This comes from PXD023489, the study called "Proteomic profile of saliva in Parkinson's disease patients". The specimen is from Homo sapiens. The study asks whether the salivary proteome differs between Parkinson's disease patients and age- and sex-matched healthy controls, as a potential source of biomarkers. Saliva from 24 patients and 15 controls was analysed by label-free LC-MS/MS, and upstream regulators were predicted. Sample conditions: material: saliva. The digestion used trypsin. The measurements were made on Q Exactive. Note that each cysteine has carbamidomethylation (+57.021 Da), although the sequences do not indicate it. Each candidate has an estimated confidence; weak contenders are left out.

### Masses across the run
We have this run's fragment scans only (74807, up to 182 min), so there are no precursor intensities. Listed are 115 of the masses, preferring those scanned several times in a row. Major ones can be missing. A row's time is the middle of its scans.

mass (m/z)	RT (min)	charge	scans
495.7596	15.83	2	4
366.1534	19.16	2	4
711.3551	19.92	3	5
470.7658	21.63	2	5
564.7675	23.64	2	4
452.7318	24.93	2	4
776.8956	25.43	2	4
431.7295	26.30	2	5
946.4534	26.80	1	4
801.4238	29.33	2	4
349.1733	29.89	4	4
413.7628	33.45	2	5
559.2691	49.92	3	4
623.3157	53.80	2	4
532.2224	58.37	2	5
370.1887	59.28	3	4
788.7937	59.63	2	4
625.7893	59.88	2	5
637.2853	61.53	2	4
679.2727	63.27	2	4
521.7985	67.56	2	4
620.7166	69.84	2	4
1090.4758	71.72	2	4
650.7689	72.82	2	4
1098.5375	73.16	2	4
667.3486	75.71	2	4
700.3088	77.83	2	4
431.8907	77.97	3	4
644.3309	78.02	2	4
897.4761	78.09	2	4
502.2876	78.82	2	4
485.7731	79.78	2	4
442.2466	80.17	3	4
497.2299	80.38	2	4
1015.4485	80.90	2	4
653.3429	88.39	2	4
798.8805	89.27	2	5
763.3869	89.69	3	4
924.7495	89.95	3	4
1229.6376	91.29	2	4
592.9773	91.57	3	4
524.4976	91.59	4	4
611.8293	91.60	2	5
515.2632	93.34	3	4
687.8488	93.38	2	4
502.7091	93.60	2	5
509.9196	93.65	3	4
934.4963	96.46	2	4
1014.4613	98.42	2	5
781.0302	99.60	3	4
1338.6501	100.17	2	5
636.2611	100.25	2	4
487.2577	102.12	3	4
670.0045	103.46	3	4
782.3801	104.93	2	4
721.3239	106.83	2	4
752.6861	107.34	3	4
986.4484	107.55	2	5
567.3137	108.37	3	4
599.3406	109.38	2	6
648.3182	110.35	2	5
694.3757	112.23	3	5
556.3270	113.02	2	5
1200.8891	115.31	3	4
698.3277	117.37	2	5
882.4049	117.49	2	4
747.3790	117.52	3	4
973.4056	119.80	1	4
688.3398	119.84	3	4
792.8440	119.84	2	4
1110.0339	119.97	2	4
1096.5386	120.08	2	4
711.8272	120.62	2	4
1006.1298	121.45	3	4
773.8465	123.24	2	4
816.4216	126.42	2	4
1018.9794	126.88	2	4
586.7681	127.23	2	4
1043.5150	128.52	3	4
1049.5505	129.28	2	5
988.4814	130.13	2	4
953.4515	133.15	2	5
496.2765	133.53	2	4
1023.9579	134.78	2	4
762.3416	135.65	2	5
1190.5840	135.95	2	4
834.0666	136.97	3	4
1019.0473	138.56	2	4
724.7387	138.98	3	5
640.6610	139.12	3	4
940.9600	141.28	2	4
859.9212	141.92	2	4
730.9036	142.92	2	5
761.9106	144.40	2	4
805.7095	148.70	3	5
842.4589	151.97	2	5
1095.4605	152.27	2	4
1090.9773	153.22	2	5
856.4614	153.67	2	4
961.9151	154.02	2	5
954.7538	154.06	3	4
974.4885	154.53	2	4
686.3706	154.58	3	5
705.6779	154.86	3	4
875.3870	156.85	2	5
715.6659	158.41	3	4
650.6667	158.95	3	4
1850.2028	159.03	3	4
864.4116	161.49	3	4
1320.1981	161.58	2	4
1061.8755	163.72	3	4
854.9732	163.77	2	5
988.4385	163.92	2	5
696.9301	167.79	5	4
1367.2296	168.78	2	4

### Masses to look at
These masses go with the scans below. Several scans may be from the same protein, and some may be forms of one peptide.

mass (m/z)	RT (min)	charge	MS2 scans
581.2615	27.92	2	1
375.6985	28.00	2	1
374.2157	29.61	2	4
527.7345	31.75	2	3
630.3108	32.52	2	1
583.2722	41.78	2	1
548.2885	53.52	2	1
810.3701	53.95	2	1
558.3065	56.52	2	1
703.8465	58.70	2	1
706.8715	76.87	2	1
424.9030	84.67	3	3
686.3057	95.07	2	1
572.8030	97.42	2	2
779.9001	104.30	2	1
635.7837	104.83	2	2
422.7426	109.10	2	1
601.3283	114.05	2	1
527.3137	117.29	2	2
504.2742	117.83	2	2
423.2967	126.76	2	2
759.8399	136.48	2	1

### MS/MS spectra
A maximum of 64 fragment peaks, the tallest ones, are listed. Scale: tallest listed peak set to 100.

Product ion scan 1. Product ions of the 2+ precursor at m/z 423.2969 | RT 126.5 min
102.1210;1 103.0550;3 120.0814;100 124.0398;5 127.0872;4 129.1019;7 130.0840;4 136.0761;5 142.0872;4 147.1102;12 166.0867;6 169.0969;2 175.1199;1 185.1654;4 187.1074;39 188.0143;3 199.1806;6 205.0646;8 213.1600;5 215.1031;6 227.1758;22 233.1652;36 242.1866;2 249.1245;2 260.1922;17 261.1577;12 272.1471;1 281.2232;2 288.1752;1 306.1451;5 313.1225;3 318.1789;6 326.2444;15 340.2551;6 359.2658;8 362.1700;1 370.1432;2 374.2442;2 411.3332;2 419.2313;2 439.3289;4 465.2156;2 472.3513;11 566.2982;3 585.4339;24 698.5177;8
Plausible peptides:
1) FLILVIK (0.99)
Annotated peaks:
147.1102 y1
260.1922 y2
359.2658 y3
472.3513 y4
585.4339 y5
698.5177 y6
261.1577 b2
374.2442 b3
129.1019 y1-H2O
130.0840 y1-NH3
242.1866 y2-H2O
233.1652 a2
185.1654 internal-LV-CO
199.1806 internal-LI-CO
213.1600 internal-LV
227.1758 internal-LI
326.2444 internal-ILV
439.3289 internal-LILV
120.0814 Imm-F

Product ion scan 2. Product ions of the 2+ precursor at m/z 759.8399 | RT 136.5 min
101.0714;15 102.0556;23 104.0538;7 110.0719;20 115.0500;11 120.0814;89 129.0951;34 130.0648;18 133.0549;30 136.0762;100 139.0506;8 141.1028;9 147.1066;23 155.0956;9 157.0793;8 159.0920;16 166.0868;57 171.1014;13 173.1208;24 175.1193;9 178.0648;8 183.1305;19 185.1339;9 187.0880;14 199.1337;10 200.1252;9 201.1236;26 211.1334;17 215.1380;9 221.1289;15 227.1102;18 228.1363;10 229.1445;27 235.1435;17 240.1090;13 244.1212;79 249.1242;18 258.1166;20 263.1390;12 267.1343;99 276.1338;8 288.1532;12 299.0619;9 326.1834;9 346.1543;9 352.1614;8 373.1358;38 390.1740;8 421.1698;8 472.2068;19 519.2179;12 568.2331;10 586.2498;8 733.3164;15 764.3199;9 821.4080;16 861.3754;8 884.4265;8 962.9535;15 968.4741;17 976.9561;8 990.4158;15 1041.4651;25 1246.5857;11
Plausible peptides:
1) DQEVNFQEYVTF (0.99)
Annotated peaks:
166.0868 y1
267.1343 y2
373.1358 b3
472.2068 b4
586.2498 b5
733.3164 b6
861.3754 b7
990.4158 b8
249.1242 y2-H2O
568.2331 b5-H2O
421.1698 internal-QEY
519.2179 internal-NFQE
101.0714 Imm-Q
102.0556 Imm-E
120.0814 Imm-F
136.0762 Imm-Y

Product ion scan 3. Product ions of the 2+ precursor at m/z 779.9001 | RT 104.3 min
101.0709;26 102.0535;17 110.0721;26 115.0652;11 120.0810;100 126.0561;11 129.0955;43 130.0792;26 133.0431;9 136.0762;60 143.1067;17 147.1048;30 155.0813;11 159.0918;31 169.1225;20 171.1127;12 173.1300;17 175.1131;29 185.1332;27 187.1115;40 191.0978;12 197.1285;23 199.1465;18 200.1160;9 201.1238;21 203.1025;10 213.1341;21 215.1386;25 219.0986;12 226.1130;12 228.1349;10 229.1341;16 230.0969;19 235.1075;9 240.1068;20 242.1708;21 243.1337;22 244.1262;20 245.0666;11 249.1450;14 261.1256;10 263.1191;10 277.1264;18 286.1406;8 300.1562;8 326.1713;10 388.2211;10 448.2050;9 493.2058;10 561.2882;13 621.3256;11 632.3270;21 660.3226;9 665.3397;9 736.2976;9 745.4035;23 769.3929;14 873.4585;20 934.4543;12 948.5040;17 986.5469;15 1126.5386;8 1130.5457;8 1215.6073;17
Plausible peptides:
1) ITENDIQIALDDAK (0.99)
Annotated peaks:
448.2050 y4
561.2882 y5
632.3270 y6
745.4035 y7
873.4585 y8
986.5469 y9
1215.6073 y11
215.1386 b2
201.1238 y2-NH3
197.1285 b2-H2O
326.1713 b3-H2O
101.0709 Imm-Q
102.0535 Imm-E

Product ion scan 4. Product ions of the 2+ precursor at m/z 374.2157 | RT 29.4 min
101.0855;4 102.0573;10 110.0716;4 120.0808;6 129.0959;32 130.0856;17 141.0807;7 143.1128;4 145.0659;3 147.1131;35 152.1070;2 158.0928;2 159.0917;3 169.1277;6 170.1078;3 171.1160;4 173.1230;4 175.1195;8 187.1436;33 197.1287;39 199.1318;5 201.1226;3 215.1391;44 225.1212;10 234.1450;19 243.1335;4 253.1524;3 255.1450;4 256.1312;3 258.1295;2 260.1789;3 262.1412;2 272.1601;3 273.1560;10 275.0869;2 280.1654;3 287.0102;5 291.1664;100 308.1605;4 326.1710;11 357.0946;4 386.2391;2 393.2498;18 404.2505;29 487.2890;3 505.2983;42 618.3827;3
Plausible peptides:
1) ELTIGSK (0.50)
2) ELTLGSK (0.50)
Annotated peaks for the leading candidate:
147.1131 y1
234.1450 y2
291.1664 y3
404.2505 y4
505.2983 y5
253.1524 y5²⁺
618.3827 y6
243.1335 b2
130.0856 y1-NH3
273.1560 y3-H2O
386.2391 y4-H2O
487.2890 y5-H2O
225.1212 b2-H2O
326.1710 b3-H2O
215.1391 a2
272.1601 internal-TIG

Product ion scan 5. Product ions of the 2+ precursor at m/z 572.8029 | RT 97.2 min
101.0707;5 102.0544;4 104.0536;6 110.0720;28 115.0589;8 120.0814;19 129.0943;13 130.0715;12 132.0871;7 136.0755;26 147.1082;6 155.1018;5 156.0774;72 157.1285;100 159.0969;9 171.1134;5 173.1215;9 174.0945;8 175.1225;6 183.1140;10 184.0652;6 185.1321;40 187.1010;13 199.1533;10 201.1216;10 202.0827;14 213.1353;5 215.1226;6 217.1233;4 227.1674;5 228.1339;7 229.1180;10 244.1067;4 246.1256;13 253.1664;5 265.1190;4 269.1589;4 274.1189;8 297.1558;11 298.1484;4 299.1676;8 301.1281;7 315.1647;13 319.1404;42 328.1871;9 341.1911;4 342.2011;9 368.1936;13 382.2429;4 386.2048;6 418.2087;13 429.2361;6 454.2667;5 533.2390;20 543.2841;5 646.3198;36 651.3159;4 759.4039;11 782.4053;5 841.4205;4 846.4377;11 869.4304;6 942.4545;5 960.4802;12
Plausible peptides:
1) ALNSIIDVYH (0.99)
Annotated peaks:
156.0774 y1
319.1404 y2
418.2087 y3
533.2390 y4
646.3198 y5
759.4039 y6
846.4377 y7
960.4802 y8
386.2048 b4
301.1281 y2-H2O
368.1936 b4-H2O
183.1140 internal-SI-H2O
201.1216 internal-SI
202.0827 internal-NS
228.1339 internal-LN
229.1180 internal-ID
297.1558 internal-LNS-H2O
315.1647 internal-LNS
328.1871 internal-IDV
342.2011 internal-IID
429.2361 internal-SIID
110.0720 Imm-H
136.0755 Imm-Y

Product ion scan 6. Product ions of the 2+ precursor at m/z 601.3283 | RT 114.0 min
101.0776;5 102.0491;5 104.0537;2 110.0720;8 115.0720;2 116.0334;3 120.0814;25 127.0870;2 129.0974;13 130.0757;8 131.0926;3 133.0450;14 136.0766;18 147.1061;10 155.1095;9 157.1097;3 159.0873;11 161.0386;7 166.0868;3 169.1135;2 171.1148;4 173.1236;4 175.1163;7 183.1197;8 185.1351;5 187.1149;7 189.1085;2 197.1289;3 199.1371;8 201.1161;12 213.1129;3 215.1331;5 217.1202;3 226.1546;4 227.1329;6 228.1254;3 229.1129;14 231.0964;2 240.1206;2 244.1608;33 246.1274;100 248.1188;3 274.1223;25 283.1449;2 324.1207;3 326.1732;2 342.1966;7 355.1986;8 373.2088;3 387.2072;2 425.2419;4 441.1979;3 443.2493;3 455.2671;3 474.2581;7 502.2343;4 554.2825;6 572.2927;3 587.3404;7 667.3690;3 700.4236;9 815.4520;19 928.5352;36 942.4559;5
Plausible peptides:
1) CIIDILTEPK (0.99)
Annotated peaks:
373.2088 y3
474.2581 y4
587.3404 y5
700.4236 y6
815.4520 y7
928.5352 y8
274.1223 b2
387.2072 b3
502.2343 b4
226.1546 y2-H2O
355.1986 y3-H2O
133.0450 a1
246.1274 a2
231.0964 internal-TE
443.2493 internal-DILT

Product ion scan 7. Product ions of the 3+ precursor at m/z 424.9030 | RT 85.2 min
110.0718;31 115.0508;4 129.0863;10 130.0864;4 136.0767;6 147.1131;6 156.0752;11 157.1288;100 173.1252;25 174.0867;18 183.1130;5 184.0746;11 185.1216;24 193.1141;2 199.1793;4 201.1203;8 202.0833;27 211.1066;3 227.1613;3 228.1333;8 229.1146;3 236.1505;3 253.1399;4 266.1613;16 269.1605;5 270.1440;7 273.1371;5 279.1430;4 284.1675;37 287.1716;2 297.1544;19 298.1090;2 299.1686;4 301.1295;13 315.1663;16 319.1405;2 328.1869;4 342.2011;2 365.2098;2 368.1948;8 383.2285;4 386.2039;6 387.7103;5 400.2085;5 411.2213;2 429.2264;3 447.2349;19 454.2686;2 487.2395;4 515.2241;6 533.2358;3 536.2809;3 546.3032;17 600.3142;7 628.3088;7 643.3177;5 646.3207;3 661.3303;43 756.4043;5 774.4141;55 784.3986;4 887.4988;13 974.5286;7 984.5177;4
Relative to scan 5, this peptide measures about 128.10 Da heavier. The peaks in common include that scan's b4. Moved by the same mass: scan 5's y2 to 447.2349 (y3 here), y3 to 546.3032 (y4 here), y4 to 661.3303 (y5 here), y5 to 774.4141 (y6 here), y6 to 887.4988 (y7 here).
Plausible peptides:
1) ALNSIIDVYHK (0.99)
Annotated peaks:
147.1131 y1
447.2349 y3
546.3032 y4
661.3303 y5
774.4141 y6
387.7103 y6²⁺
887.4988 y7
974.5286 y8
299.1686 b3
386.2039 b4
130.0864 y1-NH3
266.1613 y2-H2O
429.2264 y3-H2O
643.3177 y5-H2O
756.4043 y6-H2O
536.2809 y9-NH3²⁺
368.1948 b4-H2O
297.1544 internal-LNS-H2O
315.1663 internal-LNS
328.1869 internal-IDV
342.2011 internal-IID
515.2241 internal-DVYH
110.0718 Imm-H
136.0767 Imm-Y

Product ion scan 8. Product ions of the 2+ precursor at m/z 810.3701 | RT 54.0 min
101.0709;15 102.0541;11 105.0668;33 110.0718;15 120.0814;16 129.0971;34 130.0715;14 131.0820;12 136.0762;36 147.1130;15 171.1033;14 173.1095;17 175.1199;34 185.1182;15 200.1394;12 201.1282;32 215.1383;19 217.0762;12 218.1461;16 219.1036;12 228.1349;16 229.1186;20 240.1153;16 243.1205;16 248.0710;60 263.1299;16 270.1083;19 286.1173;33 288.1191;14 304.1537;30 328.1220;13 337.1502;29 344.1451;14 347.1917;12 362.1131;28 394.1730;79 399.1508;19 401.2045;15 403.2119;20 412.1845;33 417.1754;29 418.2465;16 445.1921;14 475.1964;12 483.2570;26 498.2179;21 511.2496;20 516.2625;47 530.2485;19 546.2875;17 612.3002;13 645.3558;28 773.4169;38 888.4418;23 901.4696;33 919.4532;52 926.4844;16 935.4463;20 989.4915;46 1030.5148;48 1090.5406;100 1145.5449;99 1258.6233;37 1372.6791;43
Plausible peptides:
1) SCNLDEQQELVER (0.99)
Annotated peaks:
175.1199 y1
645.3558 y5
773.4169 y6
901.4696 y7
1030.5148 y8
1145.5449 y9
1258.6233 y10
1372.6791 y11
248.0710 b2
362.1131 b3
475.1964 b4
101.0709 Imm-Q
102.0541 Imm-E

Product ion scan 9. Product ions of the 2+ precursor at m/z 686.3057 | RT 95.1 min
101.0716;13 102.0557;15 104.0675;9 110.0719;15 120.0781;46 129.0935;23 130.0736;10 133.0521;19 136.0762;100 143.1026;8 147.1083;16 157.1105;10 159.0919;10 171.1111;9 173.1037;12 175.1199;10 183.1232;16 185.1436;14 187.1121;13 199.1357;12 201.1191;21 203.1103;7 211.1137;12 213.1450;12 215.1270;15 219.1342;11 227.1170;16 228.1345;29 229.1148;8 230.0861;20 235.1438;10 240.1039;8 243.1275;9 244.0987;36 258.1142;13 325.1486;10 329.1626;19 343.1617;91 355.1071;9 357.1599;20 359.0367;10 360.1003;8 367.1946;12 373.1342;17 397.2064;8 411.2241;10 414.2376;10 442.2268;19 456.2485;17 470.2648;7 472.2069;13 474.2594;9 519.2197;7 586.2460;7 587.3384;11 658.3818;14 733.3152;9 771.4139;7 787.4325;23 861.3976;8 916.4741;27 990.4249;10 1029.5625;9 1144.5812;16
Compared with scan 2, the neutral mass is about 147.07 Da lighter. The peaks in common include scan 2's b3, b4, b5, b6 and b8.
Plausible peptides:
1) DQEVNFQEYVT (0.85)
Annotated peaks:
219.1342 y2
373.1342 b3
472.2069 b4
586.2460 b5
733.3152 b6
990.4249 b8
102.0557 y1-H2O
325.1486 internal-EVN-H2O
343.1617 internal-EVN
519.2197 internal-NFQE
101.0716 Imm-Q
120.0781 Imm-F
136.0762 Imm-Y

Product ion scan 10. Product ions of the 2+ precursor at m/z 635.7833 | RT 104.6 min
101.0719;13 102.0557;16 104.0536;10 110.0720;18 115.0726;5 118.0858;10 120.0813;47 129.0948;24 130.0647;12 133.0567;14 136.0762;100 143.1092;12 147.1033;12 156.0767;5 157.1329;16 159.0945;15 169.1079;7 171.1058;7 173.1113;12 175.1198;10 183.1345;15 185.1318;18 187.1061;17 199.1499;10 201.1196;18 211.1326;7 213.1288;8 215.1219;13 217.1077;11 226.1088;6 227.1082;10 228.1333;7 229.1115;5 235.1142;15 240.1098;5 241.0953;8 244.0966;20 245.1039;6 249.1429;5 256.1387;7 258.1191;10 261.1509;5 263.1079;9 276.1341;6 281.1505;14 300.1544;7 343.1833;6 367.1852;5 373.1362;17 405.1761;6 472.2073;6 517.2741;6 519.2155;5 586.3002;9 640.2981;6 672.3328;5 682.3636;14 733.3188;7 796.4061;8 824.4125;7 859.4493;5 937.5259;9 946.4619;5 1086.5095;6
Relative to scan 9, the neutral mass is about 101.04 Da lighter. Recurring here: that scan's b3, b4 and b6. Moved by the same mass: that scan's y2 to 118.0858 (y1 here).
Plausible peptides:
1) DQEVNFQEYV (0.80)
Annotated peaks:
118.0858 y1
281.1505 y2
244.0966 b2
373.1362 b3
472.2073 b4
733.3188 b6
405.1761 internal-FQE
101.0719 Imm-Q
102.0557 Imm-E
120.0813 Imm-F
136.0762 Imm-Y

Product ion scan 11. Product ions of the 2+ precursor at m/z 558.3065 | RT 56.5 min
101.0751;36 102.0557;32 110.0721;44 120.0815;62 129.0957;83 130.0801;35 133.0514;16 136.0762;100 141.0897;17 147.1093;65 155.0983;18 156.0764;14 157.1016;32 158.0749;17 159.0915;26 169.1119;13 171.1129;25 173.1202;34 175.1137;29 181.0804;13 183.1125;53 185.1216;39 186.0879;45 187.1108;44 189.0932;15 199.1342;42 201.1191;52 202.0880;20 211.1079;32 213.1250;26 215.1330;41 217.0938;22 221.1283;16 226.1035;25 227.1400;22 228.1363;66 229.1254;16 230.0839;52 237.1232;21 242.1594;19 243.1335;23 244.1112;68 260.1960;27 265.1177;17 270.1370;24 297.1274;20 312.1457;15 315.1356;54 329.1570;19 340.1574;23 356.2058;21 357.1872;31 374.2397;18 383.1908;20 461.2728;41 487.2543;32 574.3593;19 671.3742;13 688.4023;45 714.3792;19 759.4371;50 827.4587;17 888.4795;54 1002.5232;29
Plausible peptides:
1) LNEANLSNLK (0.99)
Annotated peaks:
260.1960 y2
374.2397 y3
461.2728 y4
574.3593 y5
688.4023 y6
759.4371 y7
888.4795 y8
1002.5232 y9
228.1363 b2
671.3742 y6-NH3
211.1079 b2-NH3
102.0557 Imm-E

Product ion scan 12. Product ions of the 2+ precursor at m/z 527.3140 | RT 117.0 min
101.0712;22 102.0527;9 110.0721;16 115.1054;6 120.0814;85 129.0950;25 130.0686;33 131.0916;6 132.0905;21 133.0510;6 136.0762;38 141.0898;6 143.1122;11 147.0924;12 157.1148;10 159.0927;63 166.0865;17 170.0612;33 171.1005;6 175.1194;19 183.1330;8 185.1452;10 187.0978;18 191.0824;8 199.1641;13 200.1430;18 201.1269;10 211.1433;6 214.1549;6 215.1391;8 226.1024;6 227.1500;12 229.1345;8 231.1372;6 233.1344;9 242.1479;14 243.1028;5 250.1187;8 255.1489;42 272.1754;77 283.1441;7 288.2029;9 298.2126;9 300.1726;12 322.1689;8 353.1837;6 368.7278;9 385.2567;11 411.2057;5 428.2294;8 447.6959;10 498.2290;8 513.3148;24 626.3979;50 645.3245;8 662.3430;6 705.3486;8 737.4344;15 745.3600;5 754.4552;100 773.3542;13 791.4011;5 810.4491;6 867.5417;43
Plausible peptides:
1) WLQLQIPR (0.99)
Annotated peaks:
175.1194 y1
272.1754 y2
385.2567 y3
513.3148 y4
626.3979 y5
754.4552 y6
867.5417 y7
300.1726 b2
428.2294 b3
255.1489 y2-NH3
737.4344 y6-NH3
411.2057 b3-NH3
211.1433 internal-IP
214.1549 internal-LQ-CO
242.1479 internal-LQ
101.0712 Imm-Q
159.0927 Imm-W

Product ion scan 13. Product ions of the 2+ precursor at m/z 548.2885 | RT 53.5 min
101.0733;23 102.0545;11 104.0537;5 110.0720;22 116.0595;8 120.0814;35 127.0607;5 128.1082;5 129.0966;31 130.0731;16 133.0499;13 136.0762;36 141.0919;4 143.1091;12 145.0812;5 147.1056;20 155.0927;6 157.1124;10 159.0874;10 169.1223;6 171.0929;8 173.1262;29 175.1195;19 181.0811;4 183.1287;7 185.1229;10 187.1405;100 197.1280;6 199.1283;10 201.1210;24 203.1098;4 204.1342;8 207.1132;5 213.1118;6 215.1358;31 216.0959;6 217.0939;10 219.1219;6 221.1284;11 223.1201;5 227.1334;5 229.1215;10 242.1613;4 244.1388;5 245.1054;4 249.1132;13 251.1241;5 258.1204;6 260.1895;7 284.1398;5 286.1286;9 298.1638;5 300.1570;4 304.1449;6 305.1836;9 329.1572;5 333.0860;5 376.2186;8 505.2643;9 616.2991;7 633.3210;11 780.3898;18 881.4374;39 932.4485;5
Plausible peptides:
1) TLTFQEATGK (0.99)
Annotated peaks:
204.1342 y2
305.1836 y3
376.2186 y4
505.2643 y5
633.3210 y6
780.3898 y7
881.4374 y8
215.1358 b2
616.2991 y6-NH3
197.1280 b2-H2O
932.4485 b9-NH3
102.0545 Imm-E
120.0814 Imm-F

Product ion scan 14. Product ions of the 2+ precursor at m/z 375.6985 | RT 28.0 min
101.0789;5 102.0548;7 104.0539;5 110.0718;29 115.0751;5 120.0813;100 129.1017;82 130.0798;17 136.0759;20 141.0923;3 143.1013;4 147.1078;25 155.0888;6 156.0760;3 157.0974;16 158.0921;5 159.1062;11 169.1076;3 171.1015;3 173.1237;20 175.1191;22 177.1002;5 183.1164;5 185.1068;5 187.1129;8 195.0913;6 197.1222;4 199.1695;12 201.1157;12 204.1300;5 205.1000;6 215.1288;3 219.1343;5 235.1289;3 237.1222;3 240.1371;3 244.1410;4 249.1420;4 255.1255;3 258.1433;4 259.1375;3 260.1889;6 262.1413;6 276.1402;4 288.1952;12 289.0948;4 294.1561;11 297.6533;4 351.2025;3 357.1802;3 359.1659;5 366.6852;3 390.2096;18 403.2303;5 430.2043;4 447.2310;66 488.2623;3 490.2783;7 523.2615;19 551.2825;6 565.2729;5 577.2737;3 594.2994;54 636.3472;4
Plausible peptides:
1) GVAYNAR (0.75)
Annotated peaks:
175.1191 y1
523.2615 y4
594.2994 y5
297.6533 y5²⁺
157.0974 b2
158.0921 y1-NH3
577.2737 y5-NH3
129.1017 a2
136.0759 Imm-Y

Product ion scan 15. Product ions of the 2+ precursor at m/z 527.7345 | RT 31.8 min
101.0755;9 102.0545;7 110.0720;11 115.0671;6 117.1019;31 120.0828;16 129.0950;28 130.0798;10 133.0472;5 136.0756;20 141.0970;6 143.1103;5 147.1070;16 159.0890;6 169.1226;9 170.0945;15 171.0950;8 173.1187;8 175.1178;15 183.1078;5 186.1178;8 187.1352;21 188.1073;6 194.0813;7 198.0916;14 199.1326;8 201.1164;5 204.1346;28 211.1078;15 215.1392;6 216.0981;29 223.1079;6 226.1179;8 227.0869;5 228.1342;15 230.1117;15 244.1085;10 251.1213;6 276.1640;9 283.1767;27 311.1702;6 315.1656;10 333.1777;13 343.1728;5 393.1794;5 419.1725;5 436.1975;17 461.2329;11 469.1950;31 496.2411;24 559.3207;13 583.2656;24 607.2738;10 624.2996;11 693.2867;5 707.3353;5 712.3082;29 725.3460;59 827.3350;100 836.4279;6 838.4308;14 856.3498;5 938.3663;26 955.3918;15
Plausible peptides:
1) VQDEFCTR (0.99)
Annotated peaks:
175.1178 y1
276.1640 y2
436.1975 y3
583.2656 y4
712.3082 y5
827.3350 y6
955.3918 y7
228.1342 b2
419.1725 y3-NH3
938.3663 y7-NH3
469.1950 y7-H2O²⁺
211.1078 b2-NH3
315.1656 a3
102.0545 Imm-E
120.0828 Imm-F

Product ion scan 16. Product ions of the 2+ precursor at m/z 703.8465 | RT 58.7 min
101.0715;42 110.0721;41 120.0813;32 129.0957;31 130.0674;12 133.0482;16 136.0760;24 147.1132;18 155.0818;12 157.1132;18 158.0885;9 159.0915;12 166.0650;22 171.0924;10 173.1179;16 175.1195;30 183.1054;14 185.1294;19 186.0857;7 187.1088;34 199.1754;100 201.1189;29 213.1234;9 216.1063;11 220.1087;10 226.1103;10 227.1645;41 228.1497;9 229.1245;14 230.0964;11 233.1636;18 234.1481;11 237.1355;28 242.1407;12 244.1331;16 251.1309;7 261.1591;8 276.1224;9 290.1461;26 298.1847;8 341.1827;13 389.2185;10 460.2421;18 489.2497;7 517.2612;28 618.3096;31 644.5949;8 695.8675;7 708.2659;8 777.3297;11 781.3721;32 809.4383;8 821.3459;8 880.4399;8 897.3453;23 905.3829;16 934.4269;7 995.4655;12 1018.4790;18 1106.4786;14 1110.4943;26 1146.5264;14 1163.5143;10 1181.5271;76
Plausible peptides:
1) FIQLQQCAQDR (0.95)
Annotated peaks:
175.1195 y1
290.1461 y2
489.2497 y4
777.3297 y6
905.3829 y7
1018.4790 y8
1146.5264 y9
261.1591 b2
389.2185 b3
233.1636 a2
101.0715 Imm-Q
120.0813 Imm-F

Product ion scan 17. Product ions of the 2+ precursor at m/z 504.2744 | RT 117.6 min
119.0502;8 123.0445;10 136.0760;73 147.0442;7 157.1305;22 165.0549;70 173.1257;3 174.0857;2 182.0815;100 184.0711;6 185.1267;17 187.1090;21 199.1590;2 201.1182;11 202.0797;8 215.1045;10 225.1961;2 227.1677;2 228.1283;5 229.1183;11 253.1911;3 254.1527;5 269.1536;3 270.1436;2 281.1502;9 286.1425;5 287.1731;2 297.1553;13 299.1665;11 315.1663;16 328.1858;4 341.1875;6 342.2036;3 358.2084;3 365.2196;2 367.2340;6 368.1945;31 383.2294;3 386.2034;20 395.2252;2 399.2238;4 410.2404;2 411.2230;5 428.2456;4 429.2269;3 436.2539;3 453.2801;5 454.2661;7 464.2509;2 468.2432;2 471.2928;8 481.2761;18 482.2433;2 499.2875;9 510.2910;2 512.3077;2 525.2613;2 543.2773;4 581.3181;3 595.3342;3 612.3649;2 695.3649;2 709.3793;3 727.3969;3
Compared with scan 5, the neutral mass is about 137.06 Da lighter. Recurring here: that scan's b4. Shifted by that mass: scan 5's y2 to 182.0815 (y1 here), y3 to 281.1502 (y2 here), y7 to 709.3793 (y6 here).
Plausible peptides:
1) ALNSIIDVY (0.99)
Annotated peaks:
182.0815 y1
281.1502 y2
709.3793 y6
185.1267 b2
299.1665 b3
386.2034 b4
499.2875 b5
612.3649 b6
727.3969 b7
368.1945 b4-H2O
481.2761 b5-H2O
157.1305 a2
358.2084 a4
471.2928 a5
187.1090 internal-DV-CO
215.1045 internal-DV
229.1183 internal-ID
297.1553 internal-LNS-H2O
315.1663 internal-LNS
328.1858 internal-IDV
342.2036 internal-IID
136.0760 Imm-Y

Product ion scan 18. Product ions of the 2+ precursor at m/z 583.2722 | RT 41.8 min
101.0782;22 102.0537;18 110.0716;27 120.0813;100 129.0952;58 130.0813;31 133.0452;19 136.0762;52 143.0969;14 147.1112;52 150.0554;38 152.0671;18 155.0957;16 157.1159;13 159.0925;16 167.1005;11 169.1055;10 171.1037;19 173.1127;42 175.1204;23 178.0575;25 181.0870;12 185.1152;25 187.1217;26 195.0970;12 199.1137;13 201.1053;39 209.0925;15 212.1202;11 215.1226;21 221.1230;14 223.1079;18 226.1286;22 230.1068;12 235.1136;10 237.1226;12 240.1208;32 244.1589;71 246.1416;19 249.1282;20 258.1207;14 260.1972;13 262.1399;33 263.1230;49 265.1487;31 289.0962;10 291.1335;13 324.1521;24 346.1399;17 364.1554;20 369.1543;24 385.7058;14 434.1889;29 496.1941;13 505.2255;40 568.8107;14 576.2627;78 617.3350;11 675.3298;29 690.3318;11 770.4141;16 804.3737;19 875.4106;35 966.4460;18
Plausible peptides: no reliable match

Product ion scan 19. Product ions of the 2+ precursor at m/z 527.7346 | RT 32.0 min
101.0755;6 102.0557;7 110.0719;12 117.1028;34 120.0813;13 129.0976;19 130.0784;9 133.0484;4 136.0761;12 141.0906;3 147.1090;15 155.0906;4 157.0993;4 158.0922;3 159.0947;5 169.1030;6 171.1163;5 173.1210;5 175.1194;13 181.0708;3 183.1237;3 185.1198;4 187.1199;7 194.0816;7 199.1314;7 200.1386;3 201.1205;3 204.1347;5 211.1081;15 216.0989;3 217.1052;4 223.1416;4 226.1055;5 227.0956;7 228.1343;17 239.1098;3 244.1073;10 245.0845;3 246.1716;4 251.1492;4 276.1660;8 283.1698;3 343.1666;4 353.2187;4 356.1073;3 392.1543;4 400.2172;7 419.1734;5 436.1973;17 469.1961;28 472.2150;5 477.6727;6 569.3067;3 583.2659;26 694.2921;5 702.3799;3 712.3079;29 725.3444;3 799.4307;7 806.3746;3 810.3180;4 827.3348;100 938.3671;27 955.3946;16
Same precursor as scan 15 and at about the same time. Shared peaks include that scan's b2, y1, y2, y3, y4, y5, y6 and y7.
Plausible peptides:
1) VQDEFCTR (0.99)
Annotated peaks:
175.1194 y1
276.1660 y2
436.1973 y3
583.2659 y4
712.3079 y5
827.3348 y6
955.3946 y7
228.1343 b2
158.0922 y1-NH3
419.1734 y3-NH3
694.2921 y5-H2O
938.3671 y7-NH3
469.1961 y7-H2O²⁺
211.1081 b2-NH3
200.1386 a2
102.0557 Imm-E
120.0813 Imm-F

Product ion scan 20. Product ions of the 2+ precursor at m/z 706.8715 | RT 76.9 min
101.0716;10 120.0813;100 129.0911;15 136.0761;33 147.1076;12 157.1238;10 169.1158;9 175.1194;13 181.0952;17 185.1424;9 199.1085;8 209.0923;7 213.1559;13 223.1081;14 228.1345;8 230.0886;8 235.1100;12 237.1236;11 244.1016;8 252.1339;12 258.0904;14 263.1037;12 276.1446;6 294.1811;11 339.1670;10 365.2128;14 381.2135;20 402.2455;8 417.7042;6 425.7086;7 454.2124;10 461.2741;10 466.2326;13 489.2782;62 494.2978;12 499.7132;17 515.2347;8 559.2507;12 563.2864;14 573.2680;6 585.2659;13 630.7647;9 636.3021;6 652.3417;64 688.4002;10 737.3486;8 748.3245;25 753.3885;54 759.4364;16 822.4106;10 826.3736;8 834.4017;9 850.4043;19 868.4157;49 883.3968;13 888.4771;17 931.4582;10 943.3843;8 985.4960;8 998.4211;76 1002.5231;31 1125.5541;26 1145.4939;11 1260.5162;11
Compared with scan 11, this peptide measures about 297.13 Da heavier. The peaks in common include that scan's y4, y6, y7, y8 and y9.
Plausible peptides:
1) EPALNEANLSNLK (0.90)
Annotated peaks:
461.2741 y4
688.4002 y6
759.4364 y7
888.4771 y8
1002.5231 y9
985.4960 y9-NH3
209.0923 b2-H2O
636.3021 b6-H2O
199.1085 a2

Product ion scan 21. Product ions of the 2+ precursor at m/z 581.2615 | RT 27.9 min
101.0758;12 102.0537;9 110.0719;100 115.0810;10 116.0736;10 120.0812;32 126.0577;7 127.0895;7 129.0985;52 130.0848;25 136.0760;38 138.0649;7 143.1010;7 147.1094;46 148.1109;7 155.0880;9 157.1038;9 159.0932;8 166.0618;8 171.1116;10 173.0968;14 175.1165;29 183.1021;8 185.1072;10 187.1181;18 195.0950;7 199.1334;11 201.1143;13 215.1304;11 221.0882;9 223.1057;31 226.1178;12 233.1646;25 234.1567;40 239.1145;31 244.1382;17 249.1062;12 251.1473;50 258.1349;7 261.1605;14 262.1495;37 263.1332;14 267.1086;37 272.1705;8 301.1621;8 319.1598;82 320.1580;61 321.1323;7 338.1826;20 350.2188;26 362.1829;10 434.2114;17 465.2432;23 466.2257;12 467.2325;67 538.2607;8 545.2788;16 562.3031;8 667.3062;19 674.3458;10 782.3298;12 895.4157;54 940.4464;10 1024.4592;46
Plausible peptides:
1) HELDEAEYR (0.99)
Annotated peaks:
175.1165 y1
338.1826 y2
467.2325 y3
538.2607 y4
667.3062 y5
782.3298 y6
895.4157 y7
1024.4592 y8
267.1086 b2
362.1829 b3-H2O
239.1145 a2
102.0537 Imm-E
110.0719 Imm-H
136.0760 Imm-Y

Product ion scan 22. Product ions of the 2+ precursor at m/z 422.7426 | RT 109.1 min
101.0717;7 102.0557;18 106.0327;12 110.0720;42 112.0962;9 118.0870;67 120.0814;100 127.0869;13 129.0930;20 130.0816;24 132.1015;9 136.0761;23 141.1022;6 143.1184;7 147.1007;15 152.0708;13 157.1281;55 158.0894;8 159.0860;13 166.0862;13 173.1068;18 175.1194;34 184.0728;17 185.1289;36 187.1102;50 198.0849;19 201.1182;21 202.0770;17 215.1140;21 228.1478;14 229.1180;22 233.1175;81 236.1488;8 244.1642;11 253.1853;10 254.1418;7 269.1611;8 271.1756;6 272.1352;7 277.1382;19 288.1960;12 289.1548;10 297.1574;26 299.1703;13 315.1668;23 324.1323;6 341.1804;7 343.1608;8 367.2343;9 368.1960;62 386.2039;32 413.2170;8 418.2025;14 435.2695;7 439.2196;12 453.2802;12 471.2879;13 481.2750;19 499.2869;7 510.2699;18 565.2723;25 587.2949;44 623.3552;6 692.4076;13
Against scan 17, the neutral mass is about 163.06 Da lighter. The peaks in common include scan 17's b2, b3, b4 and b5. Shifted by that mass: scan 17's y2 to 118.0870 (y1 here).
Plausible peptides:
1) ALNSIIDV (0.99)
Annotated peaks:
118.0870 y1
233.1175 y2
185.1289 b2
299.1703 b3
386.2039 b4
499.2869 b5
368.1960 b4-H2O
481.2750 b5-H2O
271.1756 a3
297.1574 internal-LNS-H2O
315.1668 internal-LNS

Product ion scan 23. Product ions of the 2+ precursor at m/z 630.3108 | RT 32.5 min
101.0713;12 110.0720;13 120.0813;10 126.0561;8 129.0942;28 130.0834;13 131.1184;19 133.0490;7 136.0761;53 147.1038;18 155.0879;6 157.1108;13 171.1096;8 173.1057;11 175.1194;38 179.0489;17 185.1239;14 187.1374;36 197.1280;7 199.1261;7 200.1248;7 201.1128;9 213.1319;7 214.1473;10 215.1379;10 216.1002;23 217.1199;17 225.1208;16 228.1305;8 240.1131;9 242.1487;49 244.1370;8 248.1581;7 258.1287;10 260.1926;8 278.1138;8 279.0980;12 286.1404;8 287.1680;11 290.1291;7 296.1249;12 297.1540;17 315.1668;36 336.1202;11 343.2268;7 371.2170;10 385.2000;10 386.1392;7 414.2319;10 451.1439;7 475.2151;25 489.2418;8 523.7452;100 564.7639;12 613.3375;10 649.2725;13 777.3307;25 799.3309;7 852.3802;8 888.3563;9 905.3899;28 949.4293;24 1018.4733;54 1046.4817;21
Relative to scan 16, the neutral mass is about 147.07 Da lighter. The peaks in common include that scan's y1, y4, y6, y7 and y8. Moved by the same mass: scan 16's b3 to 242.1487 (b2 here).
Plausible peptides:
1) IQLQQCAQDR (0.99)
Annotated peaks:
175.1194 y1
489.2418 y4
649.2725 y5
777.3307 y6
905.3899 y7
1018.4733 y8
242.1487 b2
888.3563 y7-NH3
564.7639 y9-H2O²⁺
225.1208 b2-NH3
101.0713 Imm-Q

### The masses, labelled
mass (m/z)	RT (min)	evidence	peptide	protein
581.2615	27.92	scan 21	HELDEAEYR	PSME1
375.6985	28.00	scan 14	GVAYNAR (uncertain)	FURIN, if the peptide is right
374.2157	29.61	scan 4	ELTIGSK (I or L uncertain)	S100A6 (or a close relative)
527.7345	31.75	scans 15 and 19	VQDEFCTR	LYPD3
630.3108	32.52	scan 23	IQLQQCAQDR	LYPD3
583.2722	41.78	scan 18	unknown	-
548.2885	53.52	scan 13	TLTFQEATGK	CNDP2
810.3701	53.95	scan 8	SCNLDEQQELVER	PTPRC
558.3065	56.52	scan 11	LNEANLSNLK	PSME1
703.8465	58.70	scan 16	FIQLQQCAQDR	LYPD3
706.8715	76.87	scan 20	EPALNEANLSNLK	PSME1
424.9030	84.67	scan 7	ALNSIIDVYHK	S100A8
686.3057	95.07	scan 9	DQEVNFQEYVT	S100A6
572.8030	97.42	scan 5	ALNSIIDVYH	S100A8
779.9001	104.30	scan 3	ITENDIQIALDDAK	APOB
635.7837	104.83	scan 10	DQEVNFQEYV (uncertain)	S100A6, if the peptide is right
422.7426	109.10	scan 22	ALNSIIDV	S100A8
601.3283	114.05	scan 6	CIIDILTEPK	FURIN
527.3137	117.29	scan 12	WLQLQIPR	PSME1
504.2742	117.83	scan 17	ALNSIIDVY	S100A8
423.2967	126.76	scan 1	FLILVIK	S100A8 (or a close relative)
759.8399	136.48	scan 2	DQEVNFQEYVTF	S100A6

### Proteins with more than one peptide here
- Scans 1, 5, 7, 17 and 22: 5 peptides of Protein S100-A8 (S100A8, P05109). These scans cover residues 8-18 and 71-77 of its 93 residues. 1 of the peptides could also come from a close relative.
- Scans 2, 4 and 9: 3 peptides of Protein S100-A6 (S100A6, P06703). These scans cover residues 41-47 and 65-76 of its 90 residues. 1 of the peptides could also come from a close relative. Scan 10 may belong here too.
- Scans 11, 12, 20 and 21: 4 peptides of Proteasome activator complex subunit 1 (PSME1, Q06323). These scans cover residues 46-58, 134-141 and 202-210 of its 249 residues.
- Scans 15, 16, 19 and 23: 3 peptides of Ly6/PLAUR domain-containing protein 3 (LYPD3, O95274). These scans cover residues 102-112 and 194-201 of its 346 residues.